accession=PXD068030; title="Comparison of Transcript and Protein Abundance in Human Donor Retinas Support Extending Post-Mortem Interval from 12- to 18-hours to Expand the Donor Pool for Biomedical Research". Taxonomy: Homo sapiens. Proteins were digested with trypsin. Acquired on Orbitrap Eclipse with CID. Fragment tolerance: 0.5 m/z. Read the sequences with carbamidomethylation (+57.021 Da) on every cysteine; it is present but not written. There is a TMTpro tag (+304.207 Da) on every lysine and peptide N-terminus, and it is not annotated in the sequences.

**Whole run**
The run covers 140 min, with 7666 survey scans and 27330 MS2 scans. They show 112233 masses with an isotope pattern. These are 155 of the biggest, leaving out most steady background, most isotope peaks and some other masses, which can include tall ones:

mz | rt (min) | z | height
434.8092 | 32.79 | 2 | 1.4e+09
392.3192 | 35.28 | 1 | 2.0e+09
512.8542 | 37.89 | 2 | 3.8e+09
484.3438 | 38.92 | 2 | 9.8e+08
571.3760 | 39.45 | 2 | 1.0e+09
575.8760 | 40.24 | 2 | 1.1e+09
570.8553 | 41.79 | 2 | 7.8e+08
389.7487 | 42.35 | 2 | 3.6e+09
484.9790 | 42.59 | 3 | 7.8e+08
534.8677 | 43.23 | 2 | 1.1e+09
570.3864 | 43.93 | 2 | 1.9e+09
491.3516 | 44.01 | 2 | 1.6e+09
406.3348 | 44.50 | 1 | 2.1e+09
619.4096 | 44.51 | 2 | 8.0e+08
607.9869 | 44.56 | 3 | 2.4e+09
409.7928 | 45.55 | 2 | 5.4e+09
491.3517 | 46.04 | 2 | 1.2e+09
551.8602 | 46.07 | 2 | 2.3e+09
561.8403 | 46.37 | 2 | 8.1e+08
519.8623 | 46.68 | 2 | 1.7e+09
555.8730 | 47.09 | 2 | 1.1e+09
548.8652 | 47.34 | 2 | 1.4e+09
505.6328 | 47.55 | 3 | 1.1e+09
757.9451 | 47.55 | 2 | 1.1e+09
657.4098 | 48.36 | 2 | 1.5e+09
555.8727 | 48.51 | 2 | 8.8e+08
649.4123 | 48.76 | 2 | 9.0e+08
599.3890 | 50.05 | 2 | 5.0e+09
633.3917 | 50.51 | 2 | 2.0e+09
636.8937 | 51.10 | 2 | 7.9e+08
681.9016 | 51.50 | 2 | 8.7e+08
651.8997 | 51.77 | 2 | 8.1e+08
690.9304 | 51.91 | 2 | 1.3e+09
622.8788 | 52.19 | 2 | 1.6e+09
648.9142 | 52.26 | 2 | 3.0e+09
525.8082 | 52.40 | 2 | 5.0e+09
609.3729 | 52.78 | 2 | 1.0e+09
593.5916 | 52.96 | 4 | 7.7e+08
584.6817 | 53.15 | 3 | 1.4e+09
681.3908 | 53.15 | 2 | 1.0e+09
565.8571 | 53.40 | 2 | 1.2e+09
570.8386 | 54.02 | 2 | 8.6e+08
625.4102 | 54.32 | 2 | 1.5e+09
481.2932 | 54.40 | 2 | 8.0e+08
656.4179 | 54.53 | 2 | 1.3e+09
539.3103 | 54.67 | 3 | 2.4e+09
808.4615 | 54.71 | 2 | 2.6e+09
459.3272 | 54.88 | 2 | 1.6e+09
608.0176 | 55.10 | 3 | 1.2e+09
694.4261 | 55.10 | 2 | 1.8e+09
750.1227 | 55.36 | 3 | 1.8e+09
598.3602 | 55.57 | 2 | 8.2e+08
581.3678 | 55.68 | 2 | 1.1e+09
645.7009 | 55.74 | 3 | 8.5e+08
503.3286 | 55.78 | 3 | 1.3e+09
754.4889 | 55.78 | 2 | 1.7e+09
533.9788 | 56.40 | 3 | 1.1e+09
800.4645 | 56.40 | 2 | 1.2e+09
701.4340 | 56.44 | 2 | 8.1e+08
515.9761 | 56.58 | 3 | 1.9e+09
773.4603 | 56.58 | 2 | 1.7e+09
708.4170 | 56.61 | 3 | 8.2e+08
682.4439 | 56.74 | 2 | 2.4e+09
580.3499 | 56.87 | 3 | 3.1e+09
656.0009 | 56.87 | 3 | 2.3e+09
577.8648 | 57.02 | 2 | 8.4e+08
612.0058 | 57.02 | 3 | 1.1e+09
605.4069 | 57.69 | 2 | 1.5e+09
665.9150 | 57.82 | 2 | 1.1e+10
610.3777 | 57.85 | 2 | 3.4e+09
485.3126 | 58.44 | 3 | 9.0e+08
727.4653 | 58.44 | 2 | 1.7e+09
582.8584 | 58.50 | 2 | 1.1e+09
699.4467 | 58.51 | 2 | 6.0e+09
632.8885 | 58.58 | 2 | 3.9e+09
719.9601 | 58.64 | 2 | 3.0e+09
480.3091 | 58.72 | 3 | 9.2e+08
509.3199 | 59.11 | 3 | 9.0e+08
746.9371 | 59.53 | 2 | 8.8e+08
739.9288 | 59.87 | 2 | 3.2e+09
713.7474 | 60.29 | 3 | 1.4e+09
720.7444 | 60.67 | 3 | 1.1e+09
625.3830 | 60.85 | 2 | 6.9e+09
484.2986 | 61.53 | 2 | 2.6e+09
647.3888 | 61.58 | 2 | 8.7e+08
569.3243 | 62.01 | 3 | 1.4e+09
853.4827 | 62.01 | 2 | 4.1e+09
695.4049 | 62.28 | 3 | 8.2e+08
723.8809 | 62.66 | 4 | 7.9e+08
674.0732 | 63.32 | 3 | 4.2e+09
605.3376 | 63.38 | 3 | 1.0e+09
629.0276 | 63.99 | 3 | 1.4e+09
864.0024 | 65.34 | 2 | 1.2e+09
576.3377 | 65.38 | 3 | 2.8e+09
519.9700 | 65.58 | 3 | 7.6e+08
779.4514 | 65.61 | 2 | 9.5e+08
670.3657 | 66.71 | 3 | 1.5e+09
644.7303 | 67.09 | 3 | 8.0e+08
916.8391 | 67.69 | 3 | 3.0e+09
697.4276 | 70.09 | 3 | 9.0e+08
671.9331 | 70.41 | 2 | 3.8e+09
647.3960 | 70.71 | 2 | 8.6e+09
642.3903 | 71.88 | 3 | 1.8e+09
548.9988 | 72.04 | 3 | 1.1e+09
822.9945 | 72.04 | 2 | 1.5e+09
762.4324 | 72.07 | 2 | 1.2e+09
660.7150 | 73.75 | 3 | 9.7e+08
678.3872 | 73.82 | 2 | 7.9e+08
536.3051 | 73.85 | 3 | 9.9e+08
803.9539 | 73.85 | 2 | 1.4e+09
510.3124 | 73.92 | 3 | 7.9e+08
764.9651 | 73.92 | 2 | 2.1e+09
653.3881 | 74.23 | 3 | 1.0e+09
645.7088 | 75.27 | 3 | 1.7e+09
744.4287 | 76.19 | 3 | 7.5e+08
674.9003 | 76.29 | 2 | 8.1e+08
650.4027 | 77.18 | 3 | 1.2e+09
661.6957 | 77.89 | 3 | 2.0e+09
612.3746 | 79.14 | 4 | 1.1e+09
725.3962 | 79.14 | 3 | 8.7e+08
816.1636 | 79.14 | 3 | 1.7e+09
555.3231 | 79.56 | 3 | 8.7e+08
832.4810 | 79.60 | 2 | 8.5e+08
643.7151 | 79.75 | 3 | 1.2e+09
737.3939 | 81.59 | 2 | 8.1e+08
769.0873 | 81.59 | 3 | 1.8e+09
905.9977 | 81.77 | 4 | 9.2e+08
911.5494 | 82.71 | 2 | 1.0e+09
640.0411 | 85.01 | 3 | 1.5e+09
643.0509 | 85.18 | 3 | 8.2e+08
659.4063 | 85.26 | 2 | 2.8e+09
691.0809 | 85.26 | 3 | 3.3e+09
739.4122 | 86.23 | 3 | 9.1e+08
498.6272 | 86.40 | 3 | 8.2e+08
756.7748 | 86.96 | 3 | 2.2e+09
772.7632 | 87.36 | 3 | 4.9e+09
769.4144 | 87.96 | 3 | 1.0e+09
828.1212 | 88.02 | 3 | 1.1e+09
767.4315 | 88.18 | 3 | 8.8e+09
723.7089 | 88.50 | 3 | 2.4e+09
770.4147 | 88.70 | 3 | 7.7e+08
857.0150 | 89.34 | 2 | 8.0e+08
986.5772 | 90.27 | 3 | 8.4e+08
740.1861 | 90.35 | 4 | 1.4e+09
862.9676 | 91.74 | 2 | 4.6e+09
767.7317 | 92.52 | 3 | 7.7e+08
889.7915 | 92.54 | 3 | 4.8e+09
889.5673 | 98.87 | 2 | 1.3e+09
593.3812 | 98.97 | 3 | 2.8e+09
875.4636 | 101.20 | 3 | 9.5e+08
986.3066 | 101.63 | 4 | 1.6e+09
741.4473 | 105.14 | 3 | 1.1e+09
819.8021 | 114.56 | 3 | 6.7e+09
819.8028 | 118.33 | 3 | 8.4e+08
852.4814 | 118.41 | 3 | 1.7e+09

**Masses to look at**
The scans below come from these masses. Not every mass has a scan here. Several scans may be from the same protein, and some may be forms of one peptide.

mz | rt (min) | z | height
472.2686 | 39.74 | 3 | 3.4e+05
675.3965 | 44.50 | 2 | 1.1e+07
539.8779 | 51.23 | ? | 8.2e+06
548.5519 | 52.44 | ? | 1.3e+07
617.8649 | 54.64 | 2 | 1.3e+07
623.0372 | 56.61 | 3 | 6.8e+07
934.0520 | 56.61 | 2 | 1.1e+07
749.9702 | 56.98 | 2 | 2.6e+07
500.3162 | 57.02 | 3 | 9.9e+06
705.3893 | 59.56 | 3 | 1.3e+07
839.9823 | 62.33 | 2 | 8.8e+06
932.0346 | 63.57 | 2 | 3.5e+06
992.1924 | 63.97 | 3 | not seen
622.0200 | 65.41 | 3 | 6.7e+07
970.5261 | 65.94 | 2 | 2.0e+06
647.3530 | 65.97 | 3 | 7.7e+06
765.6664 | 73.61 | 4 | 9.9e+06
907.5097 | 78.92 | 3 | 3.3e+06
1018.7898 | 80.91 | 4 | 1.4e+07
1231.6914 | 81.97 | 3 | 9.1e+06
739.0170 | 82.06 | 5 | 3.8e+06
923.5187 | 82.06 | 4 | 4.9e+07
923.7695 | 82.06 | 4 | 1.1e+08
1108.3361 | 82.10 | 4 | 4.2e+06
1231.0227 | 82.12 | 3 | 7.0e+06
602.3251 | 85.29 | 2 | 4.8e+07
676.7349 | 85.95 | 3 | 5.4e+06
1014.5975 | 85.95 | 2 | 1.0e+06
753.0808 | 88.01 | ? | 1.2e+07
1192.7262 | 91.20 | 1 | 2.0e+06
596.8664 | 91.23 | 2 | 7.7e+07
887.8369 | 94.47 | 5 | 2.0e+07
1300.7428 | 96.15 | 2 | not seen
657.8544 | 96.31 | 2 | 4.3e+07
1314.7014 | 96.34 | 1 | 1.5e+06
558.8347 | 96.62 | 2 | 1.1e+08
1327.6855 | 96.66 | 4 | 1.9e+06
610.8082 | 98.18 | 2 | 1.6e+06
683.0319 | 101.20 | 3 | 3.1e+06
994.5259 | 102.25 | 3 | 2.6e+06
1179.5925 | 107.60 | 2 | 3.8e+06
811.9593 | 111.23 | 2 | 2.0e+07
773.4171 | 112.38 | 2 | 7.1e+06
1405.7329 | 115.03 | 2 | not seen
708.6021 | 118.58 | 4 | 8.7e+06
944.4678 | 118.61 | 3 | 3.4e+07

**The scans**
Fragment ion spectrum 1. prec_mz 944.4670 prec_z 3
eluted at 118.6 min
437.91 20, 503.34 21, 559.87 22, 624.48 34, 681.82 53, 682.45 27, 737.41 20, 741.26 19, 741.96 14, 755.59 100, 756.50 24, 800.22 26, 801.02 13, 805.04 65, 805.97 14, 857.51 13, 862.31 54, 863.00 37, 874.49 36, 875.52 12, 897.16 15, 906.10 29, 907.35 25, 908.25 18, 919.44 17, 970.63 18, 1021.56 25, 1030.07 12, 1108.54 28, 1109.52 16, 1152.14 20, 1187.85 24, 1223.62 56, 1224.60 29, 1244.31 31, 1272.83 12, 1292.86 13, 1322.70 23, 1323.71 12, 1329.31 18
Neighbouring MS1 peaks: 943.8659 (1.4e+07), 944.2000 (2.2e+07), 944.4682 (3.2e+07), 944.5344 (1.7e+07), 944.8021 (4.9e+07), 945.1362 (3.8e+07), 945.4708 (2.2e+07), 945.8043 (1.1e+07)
Leading candidate: DFGLHMLEDFVDSFTEDALGLR (confidence 99%)
Marked peaks: 437.91 is b5++ or y8++, 503.34 is b6++, 559.87 is b7++, 624.48 is b8++ or b3+, 681.82 is b9++, 737.41 is b4+, 755.59 is b10++, 805.04 is b11++, 857.51 is y15++ or y8-NH3+, 862.31 is b12++, 874.49 is y8+ or b5+, 897.16 is b13-H2O++, 906.10 is b13++, 970.63 is b14-H2O++ or y17-H2O++, 1021.56 is y9+, 1030.07 is b15++, 1108.54 is y10+, 1109.52 is y10+ iso1, 1152.14 is b17++, 1187.85 is b18++, 1223.62 is y11+, 1224.60 is y11+ iso1, 1244.31 is b19++, 1272.83 is b20++, 1322.70 is y12+, 1323.71 is y12+ iso1, 1329.31 is b21++

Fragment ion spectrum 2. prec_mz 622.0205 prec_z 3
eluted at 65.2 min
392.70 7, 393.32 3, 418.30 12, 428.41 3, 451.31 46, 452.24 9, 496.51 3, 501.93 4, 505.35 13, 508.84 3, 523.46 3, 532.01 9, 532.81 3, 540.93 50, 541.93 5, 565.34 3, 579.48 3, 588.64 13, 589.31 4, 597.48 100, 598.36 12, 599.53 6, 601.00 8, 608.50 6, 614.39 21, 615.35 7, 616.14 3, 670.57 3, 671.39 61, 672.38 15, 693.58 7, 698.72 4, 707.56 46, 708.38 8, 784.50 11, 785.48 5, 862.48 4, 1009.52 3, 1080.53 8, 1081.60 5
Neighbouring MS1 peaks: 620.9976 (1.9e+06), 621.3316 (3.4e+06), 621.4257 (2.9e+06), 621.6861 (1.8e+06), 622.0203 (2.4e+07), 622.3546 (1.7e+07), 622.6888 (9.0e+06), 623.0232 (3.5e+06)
Leading candidate: LSQNN(deam)FALGYK (confidence 60%); else LSQN(deam)NFALGYK (confidence 35%)
The peaks do not settle the modification site.
Marked peaks (best match): 392.70 is y4++, 418.30 is b1+, 428.41 is y5++, 451.31 is y1+, 452.24 is y1+ iso1, 501.93 is y6++, 505.35 is b2+, 532.01 is b7-H2O++, 540.93 is b7++, 597.48 is b8++, 614.39 is y2+, 671.39 is y3+, 672.38 is y3+ iso1, 707.56 is b10++, 784.50 is y4+, 785.48 is y4+ iso1, 862.48 is b5+, 1009.52 is b6+, 1080.53 is b7+, 1081.60 is b7+ iso1

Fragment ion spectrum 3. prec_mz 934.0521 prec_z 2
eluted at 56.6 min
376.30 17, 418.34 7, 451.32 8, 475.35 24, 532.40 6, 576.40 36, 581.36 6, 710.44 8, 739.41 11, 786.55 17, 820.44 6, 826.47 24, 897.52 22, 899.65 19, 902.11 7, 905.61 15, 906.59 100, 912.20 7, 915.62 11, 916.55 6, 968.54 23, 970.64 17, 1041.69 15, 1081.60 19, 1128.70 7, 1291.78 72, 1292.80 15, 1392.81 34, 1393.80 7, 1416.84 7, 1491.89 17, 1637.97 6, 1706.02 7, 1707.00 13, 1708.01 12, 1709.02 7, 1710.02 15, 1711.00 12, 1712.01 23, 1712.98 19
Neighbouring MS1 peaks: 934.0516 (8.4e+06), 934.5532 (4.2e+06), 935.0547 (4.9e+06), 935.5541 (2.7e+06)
Leading candidate: AVTPILAASCQK (confidence 99%)
Marked peaks: 376.30 is b1+, 451.32 is y1+, 475.35 is b2+, 532.40 is y7-H2O++, 576.40 is b3+, 739.41 is y3+, 786.55 is b5+, 826.47 is y4+, 897.52 is y5+, 899.65 is b6+, 968.54 is y6+, 970.64 is b7+, 1041.69 is b8+, 1081.60 is y7+, 1128.70 is b9+, 1291.78 is y9+, 1292.80 is y9+ iso1, 1392.81 is y10+, 1393.80 is y10+ iso1, 1416.84 is b11+, 1491.89 is y11+

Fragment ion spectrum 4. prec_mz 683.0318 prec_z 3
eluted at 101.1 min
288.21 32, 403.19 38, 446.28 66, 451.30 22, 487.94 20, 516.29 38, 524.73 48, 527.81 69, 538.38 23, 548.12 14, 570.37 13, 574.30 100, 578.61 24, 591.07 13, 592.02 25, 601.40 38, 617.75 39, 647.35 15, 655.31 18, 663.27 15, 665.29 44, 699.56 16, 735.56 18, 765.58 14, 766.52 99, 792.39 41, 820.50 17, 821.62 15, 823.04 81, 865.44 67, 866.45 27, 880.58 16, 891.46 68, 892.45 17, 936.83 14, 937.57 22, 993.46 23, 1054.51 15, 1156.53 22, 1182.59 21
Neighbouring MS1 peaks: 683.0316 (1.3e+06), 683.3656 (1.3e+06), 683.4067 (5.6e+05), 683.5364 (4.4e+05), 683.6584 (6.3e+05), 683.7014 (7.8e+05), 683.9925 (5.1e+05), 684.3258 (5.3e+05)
Leading candidate: SGLTEVYQWYLDLR (confidence 99%)
Marked peaks: 288.21 is y2+, 403.19 is y3+, 516.29 is y4+, 527.81 is b7++, 578.61 is y8++, 592.02 is b8++, 663.27 is b4+, 766.52 is b10++, 792.39 is b5+, 823.04 is b11++, 865.44 is y6+, 866.45 is y6+ iso1, 880.58 is b12++, 891.46 is b6+, 892.45 is b6+ iso1, 936.83 is b13++, 993.46 is y7+, 1054.51 is b7+, 1156.53 is y8+, 1182.59 is b8+

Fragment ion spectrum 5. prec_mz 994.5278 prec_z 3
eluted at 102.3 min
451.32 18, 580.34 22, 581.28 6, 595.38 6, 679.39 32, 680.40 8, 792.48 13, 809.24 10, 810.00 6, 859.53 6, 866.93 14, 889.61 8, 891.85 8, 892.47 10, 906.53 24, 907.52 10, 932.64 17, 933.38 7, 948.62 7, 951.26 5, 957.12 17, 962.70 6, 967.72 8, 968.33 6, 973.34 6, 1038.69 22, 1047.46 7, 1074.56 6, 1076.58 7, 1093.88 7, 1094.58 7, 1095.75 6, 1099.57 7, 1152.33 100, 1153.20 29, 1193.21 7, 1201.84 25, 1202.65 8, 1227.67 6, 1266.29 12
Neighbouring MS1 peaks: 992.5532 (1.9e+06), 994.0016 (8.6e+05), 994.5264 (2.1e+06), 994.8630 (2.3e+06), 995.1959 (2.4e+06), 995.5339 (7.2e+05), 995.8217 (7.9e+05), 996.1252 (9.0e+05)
Leading candidate: LLM(ox)NPANDGGQWDMLVNIVEK (confidence 80%)
Marked peaks: 451.32 is y1+, 580.34 is y2+, 581.28 is y2+ iso1, 679.39 is y3+, 680.40 is y3+ iso1, 792.48 is y4+ or b4+, 809.24 is b12++, 859.53 is y12-H2O++, 866.93 is b13++, 906.53 is y5+, 907.52 is y5+ iso1, 932.64 is b14++, 1038.69 is b16++, 1074.56 is b7+, 1152.33 is b18++, 1201.84 is b19++, 1266.29 is b20++

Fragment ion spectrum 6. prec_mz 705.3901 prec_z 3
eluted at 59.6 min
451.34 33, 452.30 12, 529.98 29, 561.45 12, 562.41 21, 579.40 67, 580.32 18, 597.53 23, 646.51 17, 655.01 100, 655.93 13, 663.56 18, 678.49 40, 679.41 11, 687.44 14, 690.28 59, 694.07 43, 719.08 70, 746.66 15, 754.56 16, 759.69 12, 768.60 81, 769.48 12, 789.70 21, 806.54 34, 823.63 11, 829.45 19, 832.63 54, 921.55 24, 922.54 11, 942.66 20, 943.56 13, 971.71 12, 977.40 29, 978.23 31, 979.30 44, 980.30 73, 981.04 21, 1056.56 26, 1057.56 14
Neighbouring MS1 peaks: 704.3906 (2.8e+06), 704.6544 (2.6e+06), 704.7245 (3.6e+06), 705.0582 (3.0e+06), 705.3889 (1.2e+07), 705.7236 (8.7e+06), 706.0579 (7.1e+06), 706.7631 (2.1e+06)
Leading candidate: FFTELNHDQVQK (confidence 99%)
Marked peaks: 451.34 is y1+, 529.98 is y6++, 561.45 is y2-H2O+, 562.41 is y2-NH3+, 579.40 is y2+, 580.32 is y2+ iso1, 597.53 is b7++, 655.01 is b8++, 678.49 is y3+, 679.41 is y3+ iso1, 719.08 is b9++, 768.60 is b10++, 806.54 is y4+, 823.63 is b11-H2O++ or y11-NH3++, 829.45 is b4+, 832.63 is b11++, 921.55 is y5+, 922.54 is y5+ iso1, 942.66 is b5+, 943.56 is b5+ iso1, 1056.56 is b6+, 1057.56 is b6+ iso1

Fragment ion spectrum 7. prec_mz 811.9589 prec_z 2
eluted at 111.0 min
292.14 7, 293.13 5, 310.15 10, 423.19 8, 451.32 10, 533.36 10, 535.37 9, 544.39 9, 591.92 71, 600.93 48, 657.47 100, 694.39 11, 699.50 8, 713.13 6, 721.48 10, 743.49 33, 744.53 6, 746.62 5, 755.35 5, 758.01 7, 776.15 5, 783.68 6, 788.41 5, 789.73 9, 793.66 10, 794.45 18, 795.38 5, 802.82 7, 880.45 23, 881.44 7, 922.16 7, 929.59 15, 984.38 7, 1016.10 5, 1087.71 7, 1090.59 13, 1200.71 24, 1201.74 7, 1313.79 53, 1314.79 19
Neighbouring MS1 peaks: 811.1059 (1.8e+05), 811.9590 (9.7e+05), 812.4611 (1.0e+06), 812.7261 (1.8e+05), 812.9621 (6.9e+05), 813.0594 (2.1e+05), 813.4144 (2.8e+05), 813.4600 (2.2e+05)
Leading candidate: DIPIWGTLIQY (confidence 99%)
Marked peaks: 292.14 is y2-H2O+, 310.15 is y2+, 423.19 is y3+, 533.36 is b2+, 694.39 is y6+, 743.49 is b4+, 744.53 is b4+ iso1, 880.45 is y7+, 881.44 is y7+ iso1, 929.59 is b5+, 1087.71 is b7+, 1090.59 is y9+, 1200.71 is b8+, 1201.74 is b8+ iso1, 1313.79 is b9+, 1314.79 is b9+ iso1

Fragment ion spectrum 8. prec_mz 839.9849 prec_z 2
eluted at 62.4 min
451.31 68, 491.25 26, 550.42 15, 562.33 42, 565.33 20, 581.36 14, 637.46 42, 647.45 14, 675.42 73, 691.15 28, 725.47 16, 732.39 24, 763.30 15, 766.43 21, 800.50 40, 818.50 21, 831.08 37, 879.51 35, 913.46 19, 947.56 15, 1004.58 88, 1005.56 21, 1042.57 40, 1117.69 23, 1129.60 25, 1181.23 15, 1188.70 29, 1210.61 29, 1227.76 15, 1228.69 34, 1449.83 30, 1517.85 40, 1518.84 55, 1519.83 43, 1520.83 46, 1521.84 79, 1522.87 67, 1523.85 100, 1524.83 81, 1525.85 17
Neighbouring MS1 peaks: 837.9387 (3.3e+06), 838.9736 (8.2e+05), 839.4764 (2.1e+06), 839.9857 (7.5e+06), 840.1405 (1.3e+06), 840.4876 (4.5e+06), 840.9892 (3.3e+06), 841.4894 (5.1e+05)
Leading candidate: GEAIGFYSVK (confidence 99%)
Marked peaks: 451.31 is y1+, 491.25 is b2+, 550.42 is y2+, 562.33 is b3+, 637.46 is y3+, 647.45 is a4+, 675.42 is b4+, 732.39 is b5+, 800.50 is y4+, 831.08 is prec-H2O++, 879.51 is b6+, 947.56 is y5+, 1004.58 is y6+, 1005.56 is y6+ iso1, 1042.57 is b7+, 1117.69 is y7+, 1129.60 is b8+, 1188.70 is y8+, 1210.61 is b9-H2O+, 1228.69 is b9+

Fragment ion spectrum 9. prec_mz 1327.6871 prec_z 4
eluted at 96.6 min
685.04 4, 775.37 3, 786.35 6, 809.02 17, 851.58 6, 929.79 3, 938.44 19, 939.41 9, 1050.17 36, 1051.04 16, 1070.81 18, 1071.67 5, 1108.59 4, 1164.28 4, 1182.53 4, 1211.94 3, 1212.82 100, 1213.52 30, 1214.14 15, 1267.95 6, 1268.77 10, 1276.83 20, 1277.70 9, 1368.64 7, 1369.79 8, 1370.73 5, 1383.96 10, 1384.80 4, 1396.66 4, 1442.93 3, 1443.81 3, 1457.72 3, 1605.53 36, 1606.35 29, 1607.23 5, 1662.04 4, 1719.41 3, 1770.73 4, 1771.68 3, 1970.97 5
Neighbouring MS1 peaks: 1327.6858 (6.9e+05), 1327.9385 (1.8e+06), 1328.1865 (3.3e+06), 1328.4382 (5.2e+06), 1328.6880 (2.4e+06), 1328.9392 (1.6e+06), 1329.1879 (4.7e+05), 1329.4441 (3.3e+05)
Leading candidate: LGDNAYPFTLQM(ox)VTNLPCSVTLQPGPEDAGKPCGIDFEVK (confidence 90%)
Marked peaks: 685.04 is y9++, 775.37 is b5+, 929.79 is y11++, 938.44 is b6+, 939.41 is b6+ iso1, 1050.17 is b16++, 1070.81 is y24+++, 1108.59 is y25+++, 1164.28 is y16++, 1182.53 is b8+, 1212.82 is y17++, 1276.83 is y18++, 1368.64 is y9+, 1369.79 is b22-H2O++, 1383.96 is y20++, 1396.66 is b10+, 1442.93 is b23++, 1457.72 is y34+++, 1605.53 is y24++, 1662.04 is y25++, 1770.73 is b13+, 1771.68 is b13+ iso1, 1970.97 is b31++

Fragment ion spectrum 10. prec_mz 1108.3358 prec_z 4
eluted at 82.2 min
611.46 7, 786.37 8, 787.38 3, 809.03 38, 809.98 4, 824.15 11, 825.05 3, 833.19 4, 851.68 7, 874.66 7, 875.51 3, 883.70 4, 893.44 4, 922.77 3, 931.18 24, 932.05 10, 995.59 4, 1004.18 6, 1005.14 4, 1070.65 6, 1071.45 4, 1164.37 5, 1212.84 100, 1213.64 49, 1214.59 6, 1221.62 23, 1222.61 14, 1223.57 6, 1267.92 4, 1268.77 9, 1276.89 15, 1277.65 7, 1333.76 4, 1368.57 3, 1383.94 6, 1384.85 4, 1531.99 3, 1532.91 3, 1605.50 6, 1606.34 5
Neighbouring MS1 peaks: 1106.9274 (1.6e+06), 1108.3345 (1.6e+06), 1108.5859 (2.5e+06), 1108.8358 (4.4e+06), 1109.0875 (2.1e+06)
Relative to scan 9, the neutral mass is about 877.41 Da lighter. The peaks in common include that scan's y9+, y16++, y17++, y18++, y20++ and y24++. Shifted by that mass, divided by the ion's charge: that scan's b13+ to 893.44 (b5+ here), b31++ to 1531.99 (b23++ here).
Leading candidate: TLQM(ox)VTNLPCSVTLQPGPEDAGKPCGIDFEVK (confidence 60%)
Marked peaks: 809.03 is y17+++, 824.15 is b12-H2O++, 851.68 is y18+++, 893.44 is b5+, 931.18 is b14-H2O++, 1164.37 is y16++, 1212.84 is y17++, 1221.62 is b8+, 1222.61 is b8+ iso1, 1276.89 is y18++, 1368.57 is y9+, 1383.94 is y20++, 1531.99 is b23++, 1605.50 is y24++

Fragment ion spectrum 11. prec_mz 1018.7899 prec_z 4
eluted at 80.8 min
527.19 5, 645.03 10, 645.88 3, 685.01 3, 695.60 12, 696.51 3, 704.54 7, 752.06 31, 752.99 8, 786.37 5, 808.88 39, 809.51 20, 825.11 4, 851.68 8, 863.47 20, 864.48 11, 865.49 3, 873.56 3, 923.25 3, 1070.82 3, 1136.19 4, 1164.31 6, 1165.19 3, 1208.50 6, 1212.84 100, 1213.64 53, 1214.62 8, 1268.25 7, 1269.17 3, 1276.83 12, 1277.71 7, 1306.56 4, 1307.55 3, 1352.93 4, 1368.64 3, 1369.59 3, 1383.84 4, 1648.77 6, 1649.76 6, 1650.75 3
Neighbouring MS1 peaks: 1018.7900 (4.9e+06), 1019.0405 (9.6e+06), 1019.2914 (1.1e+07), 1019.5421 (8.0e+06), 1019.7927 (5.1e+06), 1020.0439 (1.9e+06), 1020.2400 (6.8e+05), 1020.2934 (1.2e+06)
Compared with scan 9, the neutral mass is about 1235.59 Da lighter. Recurring here: scan 9's y9+, y9++, y16++, y17++, y18++, y20++ and y24+++. Moved by the same mass, divided by the ion's charge: scan 9's b31++ to 1352.93 (b20++ here).
Leading candidate: MVTNLPCSVTLQPGPEDAGKPCGIDFEVK (confidence 60%)
Marked peaks: 685.01 is y9++, 808.88 is y17+++, 809.51 is y4-NH3+, 851.68 is y18+++, 863.47 is b5+, 864.48 is b5+ iso1, 1070.82 is y24+++, 1164.31 is y16++, 1212.84 is y17++, 1276.83 is y18++, 1306.56 is b9+, 1307.55 is b9+ iso1, 1352.93 is b20++, 1368.64 is y9+, 1369.59 is y9+ iso1, 1383.84 is y20++, 1648.77 is b12+, 1649.76 is b12+ iso1

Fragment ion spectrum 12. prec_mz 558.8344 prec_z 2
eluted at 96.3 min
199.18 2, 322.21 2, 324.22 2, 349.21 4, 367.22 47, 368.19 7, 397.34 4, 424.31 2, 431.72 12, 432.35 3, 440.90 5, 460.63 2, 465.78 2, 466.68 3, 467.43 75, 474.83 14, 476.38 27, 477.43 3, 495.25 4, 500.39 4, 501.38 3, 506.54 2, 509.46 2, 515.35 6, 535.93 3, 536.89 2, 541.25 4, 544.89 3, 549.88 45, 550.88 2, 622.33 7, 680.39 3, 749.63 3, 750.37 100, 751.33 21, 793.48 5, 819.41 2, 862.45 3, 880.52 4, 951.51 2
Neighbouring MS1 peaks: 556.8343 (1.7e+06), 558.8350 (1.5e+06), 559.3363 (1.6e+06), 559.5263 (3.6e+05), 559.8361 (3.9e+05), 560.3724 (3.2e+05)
Leading candidate: VLYLSAF (confidence 70%)
Marked peaks: 324.22 is y3+, 549.88 is prec-H2O++, 680.39 is b3+, 793.48 is b4+, 862.45 is b5-H2O+, 880.52 is b5+, 951.51 is b6+

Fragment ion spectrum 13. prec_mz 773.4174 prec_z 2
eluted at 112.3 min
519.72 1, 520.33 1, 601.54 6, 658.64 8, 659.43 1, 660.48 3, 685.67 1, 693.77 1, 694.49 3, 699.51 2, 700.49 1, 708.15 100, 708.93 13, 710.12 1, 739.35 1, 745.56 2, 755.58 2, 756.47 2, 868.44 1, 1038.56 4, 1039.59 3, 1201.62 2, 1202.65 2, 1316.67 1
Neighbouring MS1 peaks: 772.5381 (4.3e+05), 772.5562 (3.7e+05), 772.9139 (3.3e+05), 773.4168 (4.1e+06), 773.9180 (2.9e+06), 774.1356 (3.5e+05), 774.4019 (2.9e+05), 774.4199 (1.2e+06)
Leading candidate: FTWEGLYNVL (confidence 90%)
Marked peaks: 660.48 is y6-H2O+, 1038.56 is b6+, 1201.62 is b7+, 1202.65 is b7+ iso1

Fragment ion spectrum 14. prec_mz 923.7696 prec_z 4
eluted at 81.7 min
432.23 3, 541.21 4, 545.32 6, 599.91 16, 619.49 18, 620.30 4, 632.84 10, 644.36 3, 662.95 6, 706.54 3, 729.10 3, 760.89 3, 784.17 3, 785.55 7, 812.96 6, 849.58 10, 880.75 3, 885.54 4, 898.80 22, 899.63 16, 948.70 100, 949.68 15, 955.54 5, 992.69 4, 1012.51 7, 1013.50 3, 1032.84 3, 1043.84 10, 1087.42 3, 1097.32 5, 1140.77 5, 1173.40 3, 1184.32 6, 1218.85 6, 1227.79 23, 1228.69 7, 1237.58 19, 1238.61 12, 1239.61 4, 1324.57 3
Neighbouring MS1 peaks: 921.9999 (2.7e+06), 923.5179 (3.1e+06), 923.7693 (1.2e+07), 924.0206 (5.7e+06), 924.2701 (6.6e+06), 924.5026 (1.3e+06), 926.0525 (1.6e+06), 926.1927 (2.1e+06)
Leading candidate: KDLYVQTLQVVPAESSSPQGPLTVLQER with an M+1 precursor (confidence 90%)
Marked peaks: 432.23 is y3+, 545.32 is y4+, 619.49 is y11++, 644.36 is y5+, 662.95 is y12++, 706.54 is y13++, 729.10 is b7++, 785.55 is b8++, 849.58 is b9++, 898.80 is y17++, 955.54 is y8+, 1012.51 is y9+, 1013.50 is y9+ iso1, 1032.84 is b13++, 1097.32 is b14++, 1184.32 is b16++, 1218.85 is b17-H2O++, 1227.79 is b5+ or b17++, 1237.58 is y11+, 1238.61 is y11+ iso1, 1324.57 is y12+

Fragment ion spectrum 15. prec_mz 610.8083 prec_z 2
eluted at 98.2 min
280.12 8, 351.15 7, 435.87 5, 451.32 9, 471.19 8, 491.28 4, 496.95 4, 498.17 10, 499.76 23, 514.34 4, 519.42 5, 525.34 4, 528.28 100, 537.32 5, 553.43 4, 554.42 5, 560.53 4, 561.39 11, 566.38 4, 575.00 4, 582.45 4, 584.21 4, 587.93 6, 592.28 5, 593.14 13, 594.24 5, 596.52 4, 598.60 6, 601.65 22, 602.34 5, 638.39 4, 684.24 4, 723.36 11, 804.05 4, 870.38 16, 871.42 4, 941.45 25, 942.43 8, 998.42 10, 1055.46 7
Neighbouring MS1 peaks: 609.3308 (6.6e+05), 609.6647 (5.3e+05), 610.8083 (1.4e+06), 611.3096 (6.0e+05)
Leading candidate: TMWFAGGF (confidence 99%)
Marked peaks: 280.12 is y3+, 351.15 is y4+, 498.17 is y5+, 537.32 is b2+, 601.65 is prec-H2O++, 684.24 is y6+, 723.36 is b3+, 870.38 is b4+, 871.42 is b4+ iso1, 941.45 is b5+, 942.43 is b5+ iso1, 998.42 is b6+, 1055.46 is b7+

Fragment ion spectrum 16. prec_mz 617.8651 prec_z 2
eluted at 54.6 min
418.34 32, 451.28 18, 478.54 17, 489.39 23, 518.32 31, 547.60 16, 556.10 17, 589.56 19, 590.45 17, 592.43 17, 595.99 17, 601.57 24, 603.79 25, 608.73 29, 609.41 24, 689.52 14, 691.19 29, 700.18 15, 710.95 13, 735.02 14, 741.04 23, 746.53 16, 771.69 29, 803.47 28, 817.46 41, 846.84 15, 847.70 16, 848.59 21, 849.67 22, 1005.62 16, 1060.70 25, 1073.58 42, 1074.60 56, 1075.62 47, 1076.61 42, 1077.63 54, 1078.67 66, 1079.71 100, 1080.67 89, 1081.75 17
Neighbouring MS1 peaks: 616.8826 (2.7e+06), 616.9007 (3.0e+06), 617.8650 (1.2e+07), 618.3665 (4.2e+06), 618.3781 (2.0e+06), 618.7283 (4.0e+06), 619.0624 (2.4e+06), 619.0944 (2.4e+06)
Leading candidate: LATVNWAR (confidence 85%)
Marked peaks: 418.34 is b1+, 489.39 is b2+, 590.45 is b3+, 689.52 is b4+, 746.53 is y6+, 803.47 is b5+, 817.46 is y7+, 1060.70 is b7+

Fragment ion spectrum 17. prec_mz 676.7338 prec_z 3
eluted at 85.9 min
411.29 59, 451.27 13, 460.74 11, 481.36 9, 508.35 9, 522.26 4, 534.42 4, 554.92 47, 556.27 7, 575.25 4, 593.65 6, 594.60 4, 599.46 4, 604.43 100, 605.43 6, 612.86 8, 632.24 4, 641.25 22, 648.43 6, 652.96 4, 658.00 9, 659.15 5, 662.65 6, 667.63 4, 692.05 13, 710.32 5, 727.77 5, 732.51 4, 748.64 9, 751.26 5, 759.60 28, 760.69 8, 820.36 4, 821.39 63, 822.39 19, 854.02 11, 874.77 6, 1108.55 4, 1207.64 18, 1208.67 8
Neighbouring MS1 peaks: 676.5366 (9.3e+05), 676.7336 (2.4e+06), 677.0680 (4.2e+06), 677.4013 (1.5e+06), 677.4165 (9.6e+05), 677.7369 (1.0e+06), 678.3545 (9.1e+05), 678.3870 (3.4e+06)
Leading candidate: LTLDTIFVPN(deam)TGK (confidence 95%)
Marked peaks: 411.29 is y5++, 451.27 is y1+, 460.74 is y6++, 481.36 is b6++, 508.35 is y2+, 534.42 is y7++, 554.92 is b7++, 604.43 is a3+ or b8++, 641.25 is y9++, 652.96 is b9++, 710.32 is b10++, 821.39 is y5+, 822.39 is y5+ iso1, 1108.55 is b7+, 1207.64 is b8+, 1208.67 is b8+ iso1

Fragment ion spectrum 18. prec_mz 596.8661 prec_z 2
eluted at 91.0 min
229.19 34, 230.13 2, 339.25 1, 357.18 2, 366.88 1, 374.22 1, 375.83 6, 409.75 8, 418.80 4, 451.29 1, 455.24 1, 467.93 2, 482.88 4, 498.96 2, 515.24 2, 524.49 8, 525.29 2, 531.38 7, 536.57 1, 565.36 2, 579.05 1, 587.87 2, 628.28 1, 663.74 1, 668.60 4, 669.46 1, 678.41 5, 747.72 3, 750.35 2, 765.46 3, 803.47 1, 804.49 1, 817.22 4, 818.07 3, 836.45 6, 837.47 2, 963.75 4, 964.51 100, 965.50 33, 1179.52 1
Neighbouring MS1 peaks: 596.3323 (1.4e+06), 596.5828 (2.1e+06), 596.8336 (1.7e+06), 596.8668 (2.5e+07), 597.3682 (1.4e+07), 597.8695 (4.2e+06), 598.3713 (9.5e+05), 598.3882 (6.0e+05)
Leading candidate: FLLSAQPL (confidence 99%)
Marked peaks: 229.19 is y2+, 357.18 is y3+, 678.41 is b3+, 765.46 is b4+, 836.45 is b5+, 837.47 is b5+ iso1, 964.51 is b6+, 965.50 is b6+ iso1

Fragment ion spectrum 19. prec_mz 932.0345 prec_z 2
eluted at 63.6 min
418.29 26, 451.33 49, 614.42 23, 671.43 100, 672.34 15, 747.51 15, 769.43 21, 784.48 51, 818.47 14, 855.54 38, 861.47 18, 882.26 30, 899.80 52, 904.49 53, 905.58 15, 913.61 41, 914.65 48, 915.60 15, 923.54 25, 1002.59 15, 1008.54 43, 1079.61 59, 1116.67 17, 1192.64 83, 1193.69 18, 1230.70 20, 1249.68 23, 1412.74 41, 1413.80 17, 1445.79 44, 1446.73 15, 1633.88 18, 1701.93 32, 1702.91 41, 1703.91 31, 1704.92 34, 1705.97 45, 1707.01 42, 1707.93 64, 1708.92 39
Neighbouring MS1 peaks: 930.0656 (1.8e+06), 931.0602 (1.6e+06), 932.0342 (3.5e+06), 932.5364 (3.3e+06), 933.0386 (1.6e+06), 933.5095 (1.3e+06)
Leading candidate: LSQNNFALGYK (confidence 99%)
Marked peaks: 418.29 is b1+, 451.33 is y1+, 614.42 is y2+, 671.43 is y3+, 672.34 is y3+ iso1, 747.51 is b4+, 784.48 is y4+, 855.54 is y5+, 861.47 is b5+, 1002.59 is y6+, 1008.54 is b6+, 1079.61 is b7+, 1116.67 is y7+, 1192.64 is b8+, 1193.69 is b8+ iso1, 1230.70 is y8+, 1249.68 is b9+, 1412.74 is b10+, 1413.80 is b10+ iso1, 1445.79 is y10+, 1446.73 is y10+ iso1

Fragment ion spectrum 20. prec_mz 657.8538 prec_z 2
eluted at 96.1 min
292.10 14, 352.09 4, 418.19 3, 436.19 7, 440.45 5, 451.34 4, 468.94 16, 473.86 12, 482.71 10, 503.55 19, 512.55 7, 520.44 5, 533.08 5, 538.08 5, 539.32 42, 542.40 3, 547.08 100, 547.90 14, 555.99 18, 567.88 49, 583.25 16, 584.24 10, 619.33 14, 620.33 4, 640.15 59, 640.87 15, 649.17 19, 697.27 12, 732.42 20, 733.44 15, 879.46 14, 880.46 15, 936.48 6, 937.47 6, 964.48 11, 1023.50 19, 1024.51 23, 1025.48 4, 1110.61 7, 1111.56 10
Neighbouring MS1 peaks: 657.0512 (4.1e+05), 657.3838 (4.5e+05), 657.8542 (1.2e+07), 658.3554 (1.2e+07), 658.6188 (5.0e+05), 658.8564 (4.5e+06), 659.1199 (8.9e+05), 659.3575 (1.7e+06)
Leading candidate: SLNIFGSSW (confidence 99%)
Marked peaks: 292.10 is y2+, 418.19 is y4-H2O+, 436.19 is y4+, 583.25 is y5+, 619.33 is b3+, 620.33 is b3+ iso1, 732.42 is b4+, 879.46 is b5+, 936.48 is b6+, 1023.50 is b7+, 1110.61 is b8+

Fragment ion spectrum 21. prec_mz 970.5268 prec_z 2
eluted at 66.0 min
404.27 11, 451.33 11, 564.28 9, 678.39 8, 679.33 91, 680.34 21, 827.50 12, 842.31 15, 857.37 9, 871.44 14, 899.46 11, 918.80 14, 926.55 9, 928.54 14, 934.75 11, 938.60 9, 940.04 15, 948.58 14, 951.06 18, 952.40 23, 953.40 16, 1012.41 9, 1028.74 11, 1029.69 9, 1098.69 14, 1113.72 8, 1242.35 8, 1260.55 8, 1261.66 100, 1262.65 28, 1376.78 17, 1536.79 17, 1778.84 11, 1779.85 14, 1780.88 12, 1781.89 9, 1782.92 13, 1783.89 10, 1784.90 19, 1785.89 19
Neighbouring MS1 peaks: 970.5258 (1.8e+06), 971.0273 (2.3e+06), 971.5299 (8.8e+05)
Leading candidate: VCN(deam)YGLTFTQK (confidence 98%)
Marked peaks: 404.27 is b1+, 451.33 is y1+, 564.28 is b2+, 679.33 is b3+, 827.50 is y4+, 842.31 is b4+, 871.44 is a5+, 899.46 is b5+, 928.54 is y5+, 1012.41 is b6+, 1098.69 is y7+, 1260.55 is b8+, 1261.66 is y8+, 1262.65 is y8+ iso1, 1376.78 is y9+, 1536.79 is y10+

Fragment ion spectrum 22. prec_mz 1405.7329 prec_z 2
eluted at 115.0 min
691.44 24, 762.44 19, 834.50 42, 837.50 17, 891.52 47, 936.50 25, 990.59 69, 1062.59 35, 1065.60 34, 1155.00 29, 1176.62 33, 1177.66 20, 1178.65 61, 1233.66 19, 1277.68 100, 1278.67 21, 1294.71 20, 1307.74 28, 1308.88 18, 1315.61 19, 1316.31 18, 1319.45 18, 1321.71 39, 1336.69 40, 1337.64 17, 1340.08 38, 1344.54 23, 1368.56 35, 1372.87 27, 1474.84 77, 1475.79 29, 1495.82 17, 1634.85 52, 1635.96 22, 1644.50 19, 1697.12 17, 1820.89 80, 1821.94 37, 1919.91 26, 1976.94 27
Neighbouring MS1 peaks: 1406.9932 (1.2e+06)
Leading candidate: CLIAEVWCPVTDLDSIQFALR (confidence 99%)
Marked peaks: 691.44 is b3+, 762.44 is b4+, 834.50 is y7+, 891.52 is b5+, 990.59 is b6+, 1062.59 is y9+, 1176.62 is b7+, 1177.66 is y10+, 1278.67 is y11+, 1336.69 is b8+, 1337.64 is b8+ iso1, 1474.84 is y13+, 1475.79 is y13+ iso1, 1634.85 is y14+, 1635.96 is y14+ iso1, 1820.89 is y15+, 1821.94 is y15+ iso1, 1919.91 is y16+, 1976.94 is b14+

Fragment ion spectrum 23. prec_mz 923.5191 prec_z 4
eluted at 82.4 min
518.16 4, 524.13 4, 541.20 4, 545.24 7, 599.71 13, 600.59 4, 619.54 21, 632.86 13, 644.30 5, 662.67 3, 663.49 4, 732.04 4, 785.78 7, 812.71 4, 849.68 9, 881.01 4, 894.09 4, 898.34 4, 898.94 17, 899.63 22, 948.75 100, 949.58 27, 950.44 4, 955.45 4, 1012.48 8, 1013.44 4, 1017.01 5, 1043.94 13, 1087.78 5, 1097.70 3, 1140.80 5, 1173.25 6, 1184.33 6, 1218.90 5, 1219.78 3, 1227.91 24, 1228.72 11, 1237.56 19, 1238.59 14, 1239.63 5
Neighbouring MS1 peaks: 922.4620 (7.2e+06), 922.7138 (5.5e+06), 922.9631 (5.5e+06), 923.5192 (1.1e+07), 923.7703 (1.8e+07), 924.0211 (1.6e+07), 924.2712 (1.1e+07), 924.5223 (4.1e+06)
Leading candidate: KDLYVQTLQVVPAESSSPQGPLTVLQER (confidence 90%)
Marked peaks: 545.24 is y4+, 619.54 is y11++, 644.30 is y5+, 849.68 is b9++ or y16++, 898.34 is y17++, 948.75 is b11++, 955.45 is y8+, 1012.48 is y9+, 1013.44 is y9+ iso1, 1184.33 is b16++, 1227.91 is b17++ or b5+, 1237.56 is y11+, 1238.59 is y11+ iso1

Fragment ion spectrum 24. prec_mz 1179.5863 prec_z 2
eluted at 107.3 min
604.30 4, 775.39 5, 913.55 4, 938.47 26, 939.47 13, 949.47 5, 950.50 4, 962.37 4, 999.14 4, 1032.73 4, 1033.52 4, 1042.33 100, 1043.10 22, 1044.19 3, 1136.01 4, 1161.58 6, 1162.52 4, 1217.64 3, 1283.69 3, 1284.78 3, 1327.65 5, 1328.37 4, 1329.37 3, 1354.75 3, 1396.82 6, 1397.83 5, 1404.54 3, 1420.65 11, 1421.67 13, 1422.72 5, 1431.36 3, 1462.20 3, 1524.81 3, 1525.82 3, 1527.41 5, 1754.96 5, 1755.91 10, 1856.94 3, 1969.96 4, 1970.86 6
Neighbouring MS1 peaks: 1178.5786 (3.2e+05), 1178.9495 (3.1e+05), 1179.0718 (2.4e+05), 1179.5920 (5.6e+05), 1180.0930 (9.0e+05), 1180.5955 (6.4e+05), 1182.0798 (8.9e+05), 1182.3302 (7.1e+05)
Against scan 9, the neutral mass is about 2949.56 Da lighter. Recurring here: that scan's b5+, b6+ and b10+.
Leading candidate: LGDNAYPFTLQMVTNLPC (confidence 75%)
Marked peaks: 604.30 is y5+, 775.39 is b5+, 938.47 is b6+, 939.47 is b6+ iso1, 962.37 is y8+, 1283.69 is b9+, 1396.82 is b10+, 1397.83 is b10+ iso1, 1420.65 is y12+, 1524.81 is b11+, 1525.82 is b11+ iso1, 1754.96 is b13+, 1969.96 is b15+

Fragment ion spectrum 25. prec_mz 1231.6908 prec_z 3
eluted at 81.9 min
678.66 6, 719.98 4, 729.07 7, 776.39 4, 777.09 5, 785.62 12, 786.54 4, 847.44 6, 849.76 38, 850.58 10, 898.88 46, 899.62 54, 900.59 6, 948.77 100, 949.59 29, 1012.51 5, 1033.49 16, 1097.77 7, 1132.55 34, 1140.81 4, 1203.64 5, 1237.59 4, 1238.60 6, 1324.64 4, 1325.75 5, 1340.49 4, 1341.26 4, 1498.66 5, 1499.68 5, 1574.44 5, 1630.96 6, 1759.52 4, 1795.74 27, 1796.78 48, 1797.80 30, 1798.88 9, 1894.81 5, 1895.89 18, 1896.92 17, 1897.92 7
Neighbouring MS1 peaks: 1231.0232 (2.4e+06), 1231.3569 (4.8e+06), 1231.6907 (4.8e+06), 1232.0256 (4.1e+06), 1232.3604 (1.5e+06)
Leading candidate: KDLYVQTLQ(deam)VVPAESSSPQGPLTVLQER with an M+1 precursor (confidence 60%); else KDLYVQ(deam)TLQVVPAESSSPQGPLTVLQER with an M+1 precursor (confidence 20%); else KDLYVQTLQVVPAESSSPQGPLTVLQER with an M+2 precursor (confidence 5%)
Either deamidation, or the instrument picked a heavier isotope.
Marked peaks (best match): 729.07 is b7++, 785.62 is b8++, 849.76 is y16++, 898.88 is y17++, 899.62 is b10++, 948.77 is b11++, 1012.51 is y9+, 1033.49 is b13++, 1097.77 is b14++, 1132.55 is b15-NH3++ or b15-H2O++, 1237.59 is y11+, 1324.64 is y12+, 1340.49 is b19++, 1498.66 is y14+, 1499.68 is y14+ iso1, 1574.44 is b24++, 1630.96 is b25++, 1759.52 is b27++, 1795.74 is y17+, 1894.81 is y18+

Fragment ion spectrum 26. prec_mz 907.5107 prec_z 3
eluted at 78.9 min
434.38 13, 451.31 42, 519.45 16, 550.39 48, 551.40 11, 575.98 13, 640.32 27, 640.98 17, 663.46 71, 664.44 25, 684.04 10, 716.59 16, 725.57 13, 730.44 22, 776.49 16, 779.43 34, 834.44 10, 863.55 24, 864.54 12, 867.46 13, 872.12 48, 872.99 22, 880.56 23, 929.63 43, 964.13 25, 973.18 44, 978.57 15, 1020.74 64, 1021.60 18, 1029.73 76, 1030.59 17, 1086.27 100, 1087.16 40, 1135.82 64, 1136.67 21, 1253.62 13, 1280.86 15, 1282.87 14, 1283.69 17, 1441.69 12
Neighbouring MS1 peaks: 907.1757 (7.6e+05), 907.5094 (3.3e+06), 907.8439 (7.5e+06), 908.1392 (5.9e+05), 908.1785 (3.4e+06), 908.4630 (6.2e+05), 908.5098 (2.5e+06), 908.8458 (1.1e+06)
Leading candidate: AILQHLGLESTCDDSIIVK (confidence 99%)
Marked peaks: 434.38 is b5++ or y1-NH3+, 451.31 is y1+, 519.45 is b7++, 550.39 is y2+, 551.40 is y2+ iso1, 575.98 is b8++, 640.32 is b9++, 663.46 is y3+, 664.44 is y3+ iso1, 684.04 is b10++, 725.57 is b11-H2O++, 730.44 is b4+, 776.49 is y4+, 863.55 is y5+, 864.54 is y5+ iso1, 867.46 is b5+, 872.12 is b13++, 929.63 is b14++, 964.13 is b15-H2O++, 973.18 is b15++, 978.57 is y6+, 1029.73 is b16++, 1086.27 is b17++, 1135.82 is b18++, 1253.62 is y8+, 1441.69 is y10+

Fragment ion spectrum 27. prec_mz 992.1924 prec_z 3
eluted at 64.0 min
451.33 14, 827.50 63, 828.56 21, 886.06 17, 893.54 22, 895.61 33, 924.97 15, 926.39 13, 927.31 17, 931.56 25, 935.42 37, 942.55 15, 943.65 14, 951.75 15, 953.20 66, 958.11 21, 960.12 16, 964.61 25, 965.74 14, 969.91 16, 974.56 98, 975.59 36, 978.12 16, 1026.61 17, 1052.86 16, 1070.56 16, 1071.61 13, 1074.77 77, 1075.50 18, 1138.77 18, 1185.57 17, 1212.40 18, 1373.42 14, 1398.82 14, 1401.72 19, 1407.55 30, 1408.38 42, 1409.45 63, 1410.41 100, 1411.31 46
Leading candidate: AMTFTAVSEKDDQDGAFTK (confidence 99%)
Marked peaks: 451.33 is y1+, 827.50 is y5+, 828.56 is y5+ iso1, 895.61 is b11++, 927.31 is b6+, 931.56 is y11++, 942.55 is y6+, 953.20 is b12++, 1026.61 is b7+, 1070.56 is y7+, 1071.61 is y7+ iso1, 1074.77 is b14++, 1138.77 is b16++, 1185.57 is y8+, 1212.40 is b17++

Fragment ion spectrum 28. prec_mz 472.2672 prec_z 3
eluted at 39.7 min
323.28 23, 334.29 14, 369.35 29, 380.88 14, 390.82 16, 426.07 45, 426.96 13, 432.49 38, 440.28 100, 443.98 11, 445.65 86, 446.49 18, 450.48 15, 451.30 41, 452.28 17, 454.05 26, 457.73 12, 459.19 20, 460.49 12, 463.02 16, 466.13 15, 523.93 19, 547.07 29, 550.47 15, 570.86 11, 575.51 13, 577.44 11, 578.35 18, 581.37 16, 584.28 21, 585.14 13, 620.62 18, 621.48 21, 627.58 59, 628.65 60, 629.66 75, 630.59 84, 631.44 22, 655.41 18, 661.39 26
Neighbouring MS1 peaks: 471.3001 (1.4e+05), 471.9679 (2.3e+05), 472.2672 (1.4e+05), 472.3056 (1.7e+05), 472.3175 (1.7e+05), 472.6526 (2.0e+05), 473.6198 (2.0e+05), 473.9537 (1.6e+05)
Leading candidate: VWAVASQHGR (confidence 90%)
Marked peaks: 369.35 is y3+, 523.93 is b7++, 584.28 is y5+, 655.41 is y6+, 661.39 is b3+

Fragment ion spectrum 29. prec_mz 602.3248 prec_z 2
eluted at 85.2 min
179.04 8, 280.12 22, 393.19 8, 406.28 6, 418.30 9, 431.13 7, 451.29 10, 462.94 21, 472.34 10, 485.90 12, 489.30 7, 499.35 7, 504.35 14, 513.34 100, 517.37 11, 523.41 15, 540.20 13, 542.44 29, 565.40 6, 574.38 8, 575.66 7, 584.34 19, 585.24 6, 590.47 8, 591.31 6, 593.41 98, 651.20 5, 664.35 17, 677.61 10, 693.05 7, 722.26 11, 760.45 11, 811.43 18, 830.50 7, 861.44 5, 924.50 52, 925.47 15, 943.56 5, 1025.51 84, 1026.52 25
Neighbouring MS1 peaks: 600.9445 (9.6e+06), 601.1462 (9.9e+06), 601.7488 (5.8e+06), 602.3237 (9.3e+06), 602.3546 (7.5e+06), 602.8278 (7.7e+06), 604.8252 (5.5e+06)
Leading candidate: LFVM(ox)LTC (confidence 99%)
Marked peaks: 179.04 is y1+, 280.12 is y2+, 393.19 is y3+, 418.30 is b1+, 540.20 is y4+, 565.40 is b2+, 593.41 is prec-H2O++, 664.35 is b3+, 811.43 is b4+, 924.50 is b5+, 925.47 is b5+ iso1, 1025.51 is b6+, 1026.52 is b6+ iso1

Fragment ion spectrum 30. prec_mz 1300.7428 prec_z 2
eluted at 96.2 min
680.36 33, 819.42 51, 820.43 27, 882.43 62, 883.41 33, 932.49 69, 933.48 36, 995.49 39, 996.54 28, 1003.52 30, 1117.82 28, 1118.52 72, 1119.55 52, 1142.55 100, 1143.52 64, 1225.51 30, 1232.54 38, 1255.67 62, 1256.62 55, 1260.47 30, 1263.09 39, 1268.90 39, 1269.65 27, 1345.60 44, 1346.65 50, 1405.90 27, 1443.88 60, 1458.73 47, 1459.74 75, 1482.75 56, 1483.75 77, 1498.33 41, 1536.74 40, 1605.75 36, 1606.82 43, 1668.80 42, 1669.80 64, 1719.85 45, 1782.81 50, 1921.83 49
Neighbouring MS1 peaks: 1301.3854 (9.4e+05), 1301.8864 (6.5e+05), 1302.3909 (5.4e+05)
Leading candidate: QATTIIADNIIFLSDQTK (confidence 99%)
Marked peaks: 680.36 is y3+, 819.42 is b5+, 820.43 is b5+ iso1, 882.43 is y5+, 883.41 is y5+ iso1, 932.49 is b6+, 933.48 is b6+ iso1, 995.49 is y6+, 996.54 is y6+ iso1, 1003.52 is b7+, 1118.52 is b8+, 1119.55 is b8+ iso1, 1142.55 is y7+, 1143.52 is y7+ iso1, 1232.54 is b9+, 1255.67 is y8+, 1256.62 is y8+ iso1, 1345.60 is b10+, 1458.73 is b11+, 1482.75 is y10+, 1605.75 is b12+, 1606.82 is b12+ iso1, 1668.80 is y12+

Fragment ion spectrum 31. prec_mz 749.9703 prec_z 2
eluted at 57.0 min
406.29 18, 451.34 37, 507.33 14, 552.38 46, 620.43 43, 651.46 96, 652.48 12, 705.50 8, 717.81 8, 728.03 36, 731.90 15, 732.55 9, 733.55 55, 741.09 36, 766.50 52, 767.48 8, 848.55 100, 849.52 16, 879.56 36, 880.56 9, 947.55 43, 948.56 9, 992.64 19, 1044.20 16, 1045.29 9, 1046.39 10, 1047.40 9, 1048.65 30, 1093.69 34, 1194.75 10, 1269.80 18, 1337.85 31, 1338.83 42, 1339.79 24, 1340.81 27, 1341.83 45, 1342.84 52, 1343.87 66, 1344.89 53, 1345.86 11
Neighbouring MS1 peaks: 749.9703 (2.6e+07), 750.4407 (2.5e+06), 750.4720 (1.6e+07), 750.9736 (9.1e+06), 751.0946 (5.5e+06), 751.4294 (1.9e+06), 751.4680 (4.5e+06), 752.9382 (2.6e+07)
Leading candidate: TTLVESLK (confidence 98%)
Marked peaks: 406.29 is b1+, 451.34 is y1+, 507.33 is b2+, 620.43 is b3+, 651.46 is y3+, 652.48 is y3+ iso1, 741.09 is prec-H2O++, 848.55 is b5+, 849.52 is b5+ iso1, 879.56 is y5+, 880.56 is y5+ iso1, 992.64 is y6+, 1048.65 is b7+, 1093.69 is y7+

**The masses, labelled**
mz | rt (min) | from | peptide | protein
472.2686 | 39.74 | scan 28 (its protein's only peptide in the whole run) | VWAVASQHGR | SLC5A6 (rests on one peptide)
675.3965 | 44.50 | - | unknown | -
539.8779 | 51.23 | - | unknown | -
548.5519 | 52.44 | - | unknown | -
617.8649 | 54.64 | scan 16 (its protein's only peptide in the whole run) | LATVNWAR | ZFPL1 (rests on one peptide)
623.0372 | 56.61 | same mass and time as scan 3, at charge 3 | AVTPILAASCQK | ARR3
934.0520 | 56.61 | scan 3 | AVTPILAASCQK | ARR3
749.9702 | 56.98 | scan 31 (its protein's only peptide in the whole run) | TTLVESLK | DAPK1 (rests on one peptide)
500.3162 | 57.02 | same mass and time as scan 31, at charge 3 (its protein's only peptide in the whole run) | TTLVESLK | DAPK1 (rests on one peptide)
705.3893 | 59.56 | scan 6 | FFTELNHDQVQK | HK2
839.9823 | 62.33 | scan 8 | GEAIGFYSVK | FAM169A
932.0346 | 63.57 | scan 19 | LSQNNFALGYK | VDAC3
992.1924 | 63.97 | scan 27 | AMTFTAVSEKDDQDGAFTK | BLMH
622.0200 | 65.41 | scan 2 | LSQNN(deam)FALGYK (site uncertain) | VDAC3
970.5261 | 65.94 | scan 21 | VCN(deam)YGLTFTQK | VDAC3
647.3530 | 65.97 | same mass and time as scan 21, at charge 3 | VCN(deam)YGLTFTQK | VDAC3
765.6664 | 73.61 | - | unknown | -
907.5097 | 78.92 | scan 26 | AILQHLGLESTCDDSIIVK | HK2
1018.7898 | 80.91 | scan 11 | MVTNLPCSVTLQPGPEDAGKPCGIDFEVK (uncertain) | ARR3, if the peptide is right
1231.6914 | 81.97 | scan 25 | KDLYVQTLQ(deam)VVPAESSSPQGPLTVLQER with an M+1 precursor (uncertain) | ARR3
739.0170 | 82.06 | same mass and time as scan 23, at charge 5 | KDLYVQTLQVVPAESSSPQGPLTVLQER | ARR3
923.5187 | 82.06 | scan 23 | KDLYVQTLQVVPAESSSPQGPLTVLQER | ARR3
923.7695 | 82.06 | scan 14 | KDLYVQTLQVVPAESSSPQGPLTVLQER with an M+1 precursor | ARR3
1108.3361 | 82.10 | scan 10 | TLQM(ox)VTNLPCSVTLQPGPEDAGKPCGIDFEVK (uncertain) | ARR3, if the peptide is right
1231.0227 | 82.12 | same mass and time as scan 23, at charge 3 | KDLYVQTLQVVPAESSSPQGPLTVLQER | ARR3
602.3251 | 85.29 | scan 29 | LFVM(ox)LTC | ARR3
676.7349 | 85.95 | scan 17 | LTLDTIFVPN(deam)TGK | VDAC3
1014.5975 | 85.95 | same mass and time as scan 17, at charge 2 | LTLDTIFVPN(deam)TGK | VDAC3
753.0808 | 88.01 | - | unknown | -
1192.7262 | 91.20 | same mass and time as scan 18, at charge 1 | FLLSAQPL | ARR3
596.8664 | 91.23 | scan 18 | FLLSAQPL | ARR3
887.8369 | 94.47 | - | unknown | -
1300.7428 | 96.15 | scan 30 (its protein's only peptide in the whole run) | QATTIIADNIIFLSDQTK | SSBP1 (rests on one peptide)
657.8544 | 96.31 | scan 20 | SLNIFGSSW | ATP6V0A1 (or a close relative)
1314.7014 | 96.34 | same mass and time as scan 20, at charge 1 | SLNIFGSSW | ATP6V0A1 (or a close relative)
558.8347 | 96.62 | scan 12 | VLYLSAF (uncertain) | THY1, if the peptide is right
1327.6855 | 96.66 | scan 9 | LGDNAYPFTLQM(ox)VTNLPCSVTLQPGPEDAGKPCGIDFEVK | ARR3
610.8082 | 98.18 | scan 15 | TMWFAGGF | LPCAT1
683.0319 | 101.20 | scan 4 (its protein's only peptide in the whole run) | SGLTEVYQWYLDLR | NARS2 (rests on one peptide)
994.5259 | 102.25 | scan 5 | LLM(ox)NPANDGGQWDMLVNIVEK (uncertain) | BLMH, if the peptide is right
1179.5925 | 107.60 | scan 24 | LGDNAYPFTLQMVTNLPC (uncertain) | ARR3, if the peptide is right
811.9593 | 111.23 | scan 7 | DIPIWGTLIQY | LPCAT1
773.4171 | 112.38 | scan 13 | FTWEGLYNVL | USP11
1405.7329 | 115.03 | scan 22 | CLIAEVWCPVTDLDSIQFALR | ATP6V0A1
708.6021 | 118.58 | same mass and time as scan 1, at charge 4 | DFGLHMLEDFVDSFTEDALGLR | FAM169A
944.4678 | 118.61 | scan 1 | DFGLHMLEDFVDSFTEDALGLR | FAM169A

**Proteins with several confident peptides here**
- Scans 1 and 8: 2 peptides of Soluble lamin-associated protein of 75 kDa (FAM169A, Q9Y6X4). These scans cover residues 152-161 and 193-214 of its 670 residues.
- Scans 2, 17, 19 and 21: 3 peptides of Non-selective voltage-gated ion channel VDAC3 (VDAC3, Q9Y277). These scans cover residues 64-74, 97-109 and 164-174 of its 283 residues.
- Scans 3, 9, 14, 18, 23, 25 and 29: 5 peptides of Arrestin-C (ARR3, P36575). These scans cover residues 49-55, 73-100, 105-144, 187-194 and 270-281 of its 388 residues. Scans 10, 11 and 24 may belong here too.
- Scans 6 and 26: 2 peptides of Hexokinase-2 (HK2, P52789). These scans cover residues 10-21 and 802-820 of its 917 residues.
- Scans 7 and 15: 2 peptides of Lysophosphatidylcholine acyltransferase 1 (LPCAT1, Q8NF37). These scans cover residues 105-112 and 159-169 of its 534 residues.
- Scans 20 and 22: 2 peptides of V-type proton ATPase 116 kDa subunit a 1 (ATP6V0A1, Q93050). These scans cover residues 318-338 and 471-479 of its 837 residues. 1 of the peptides could also come from a close relative.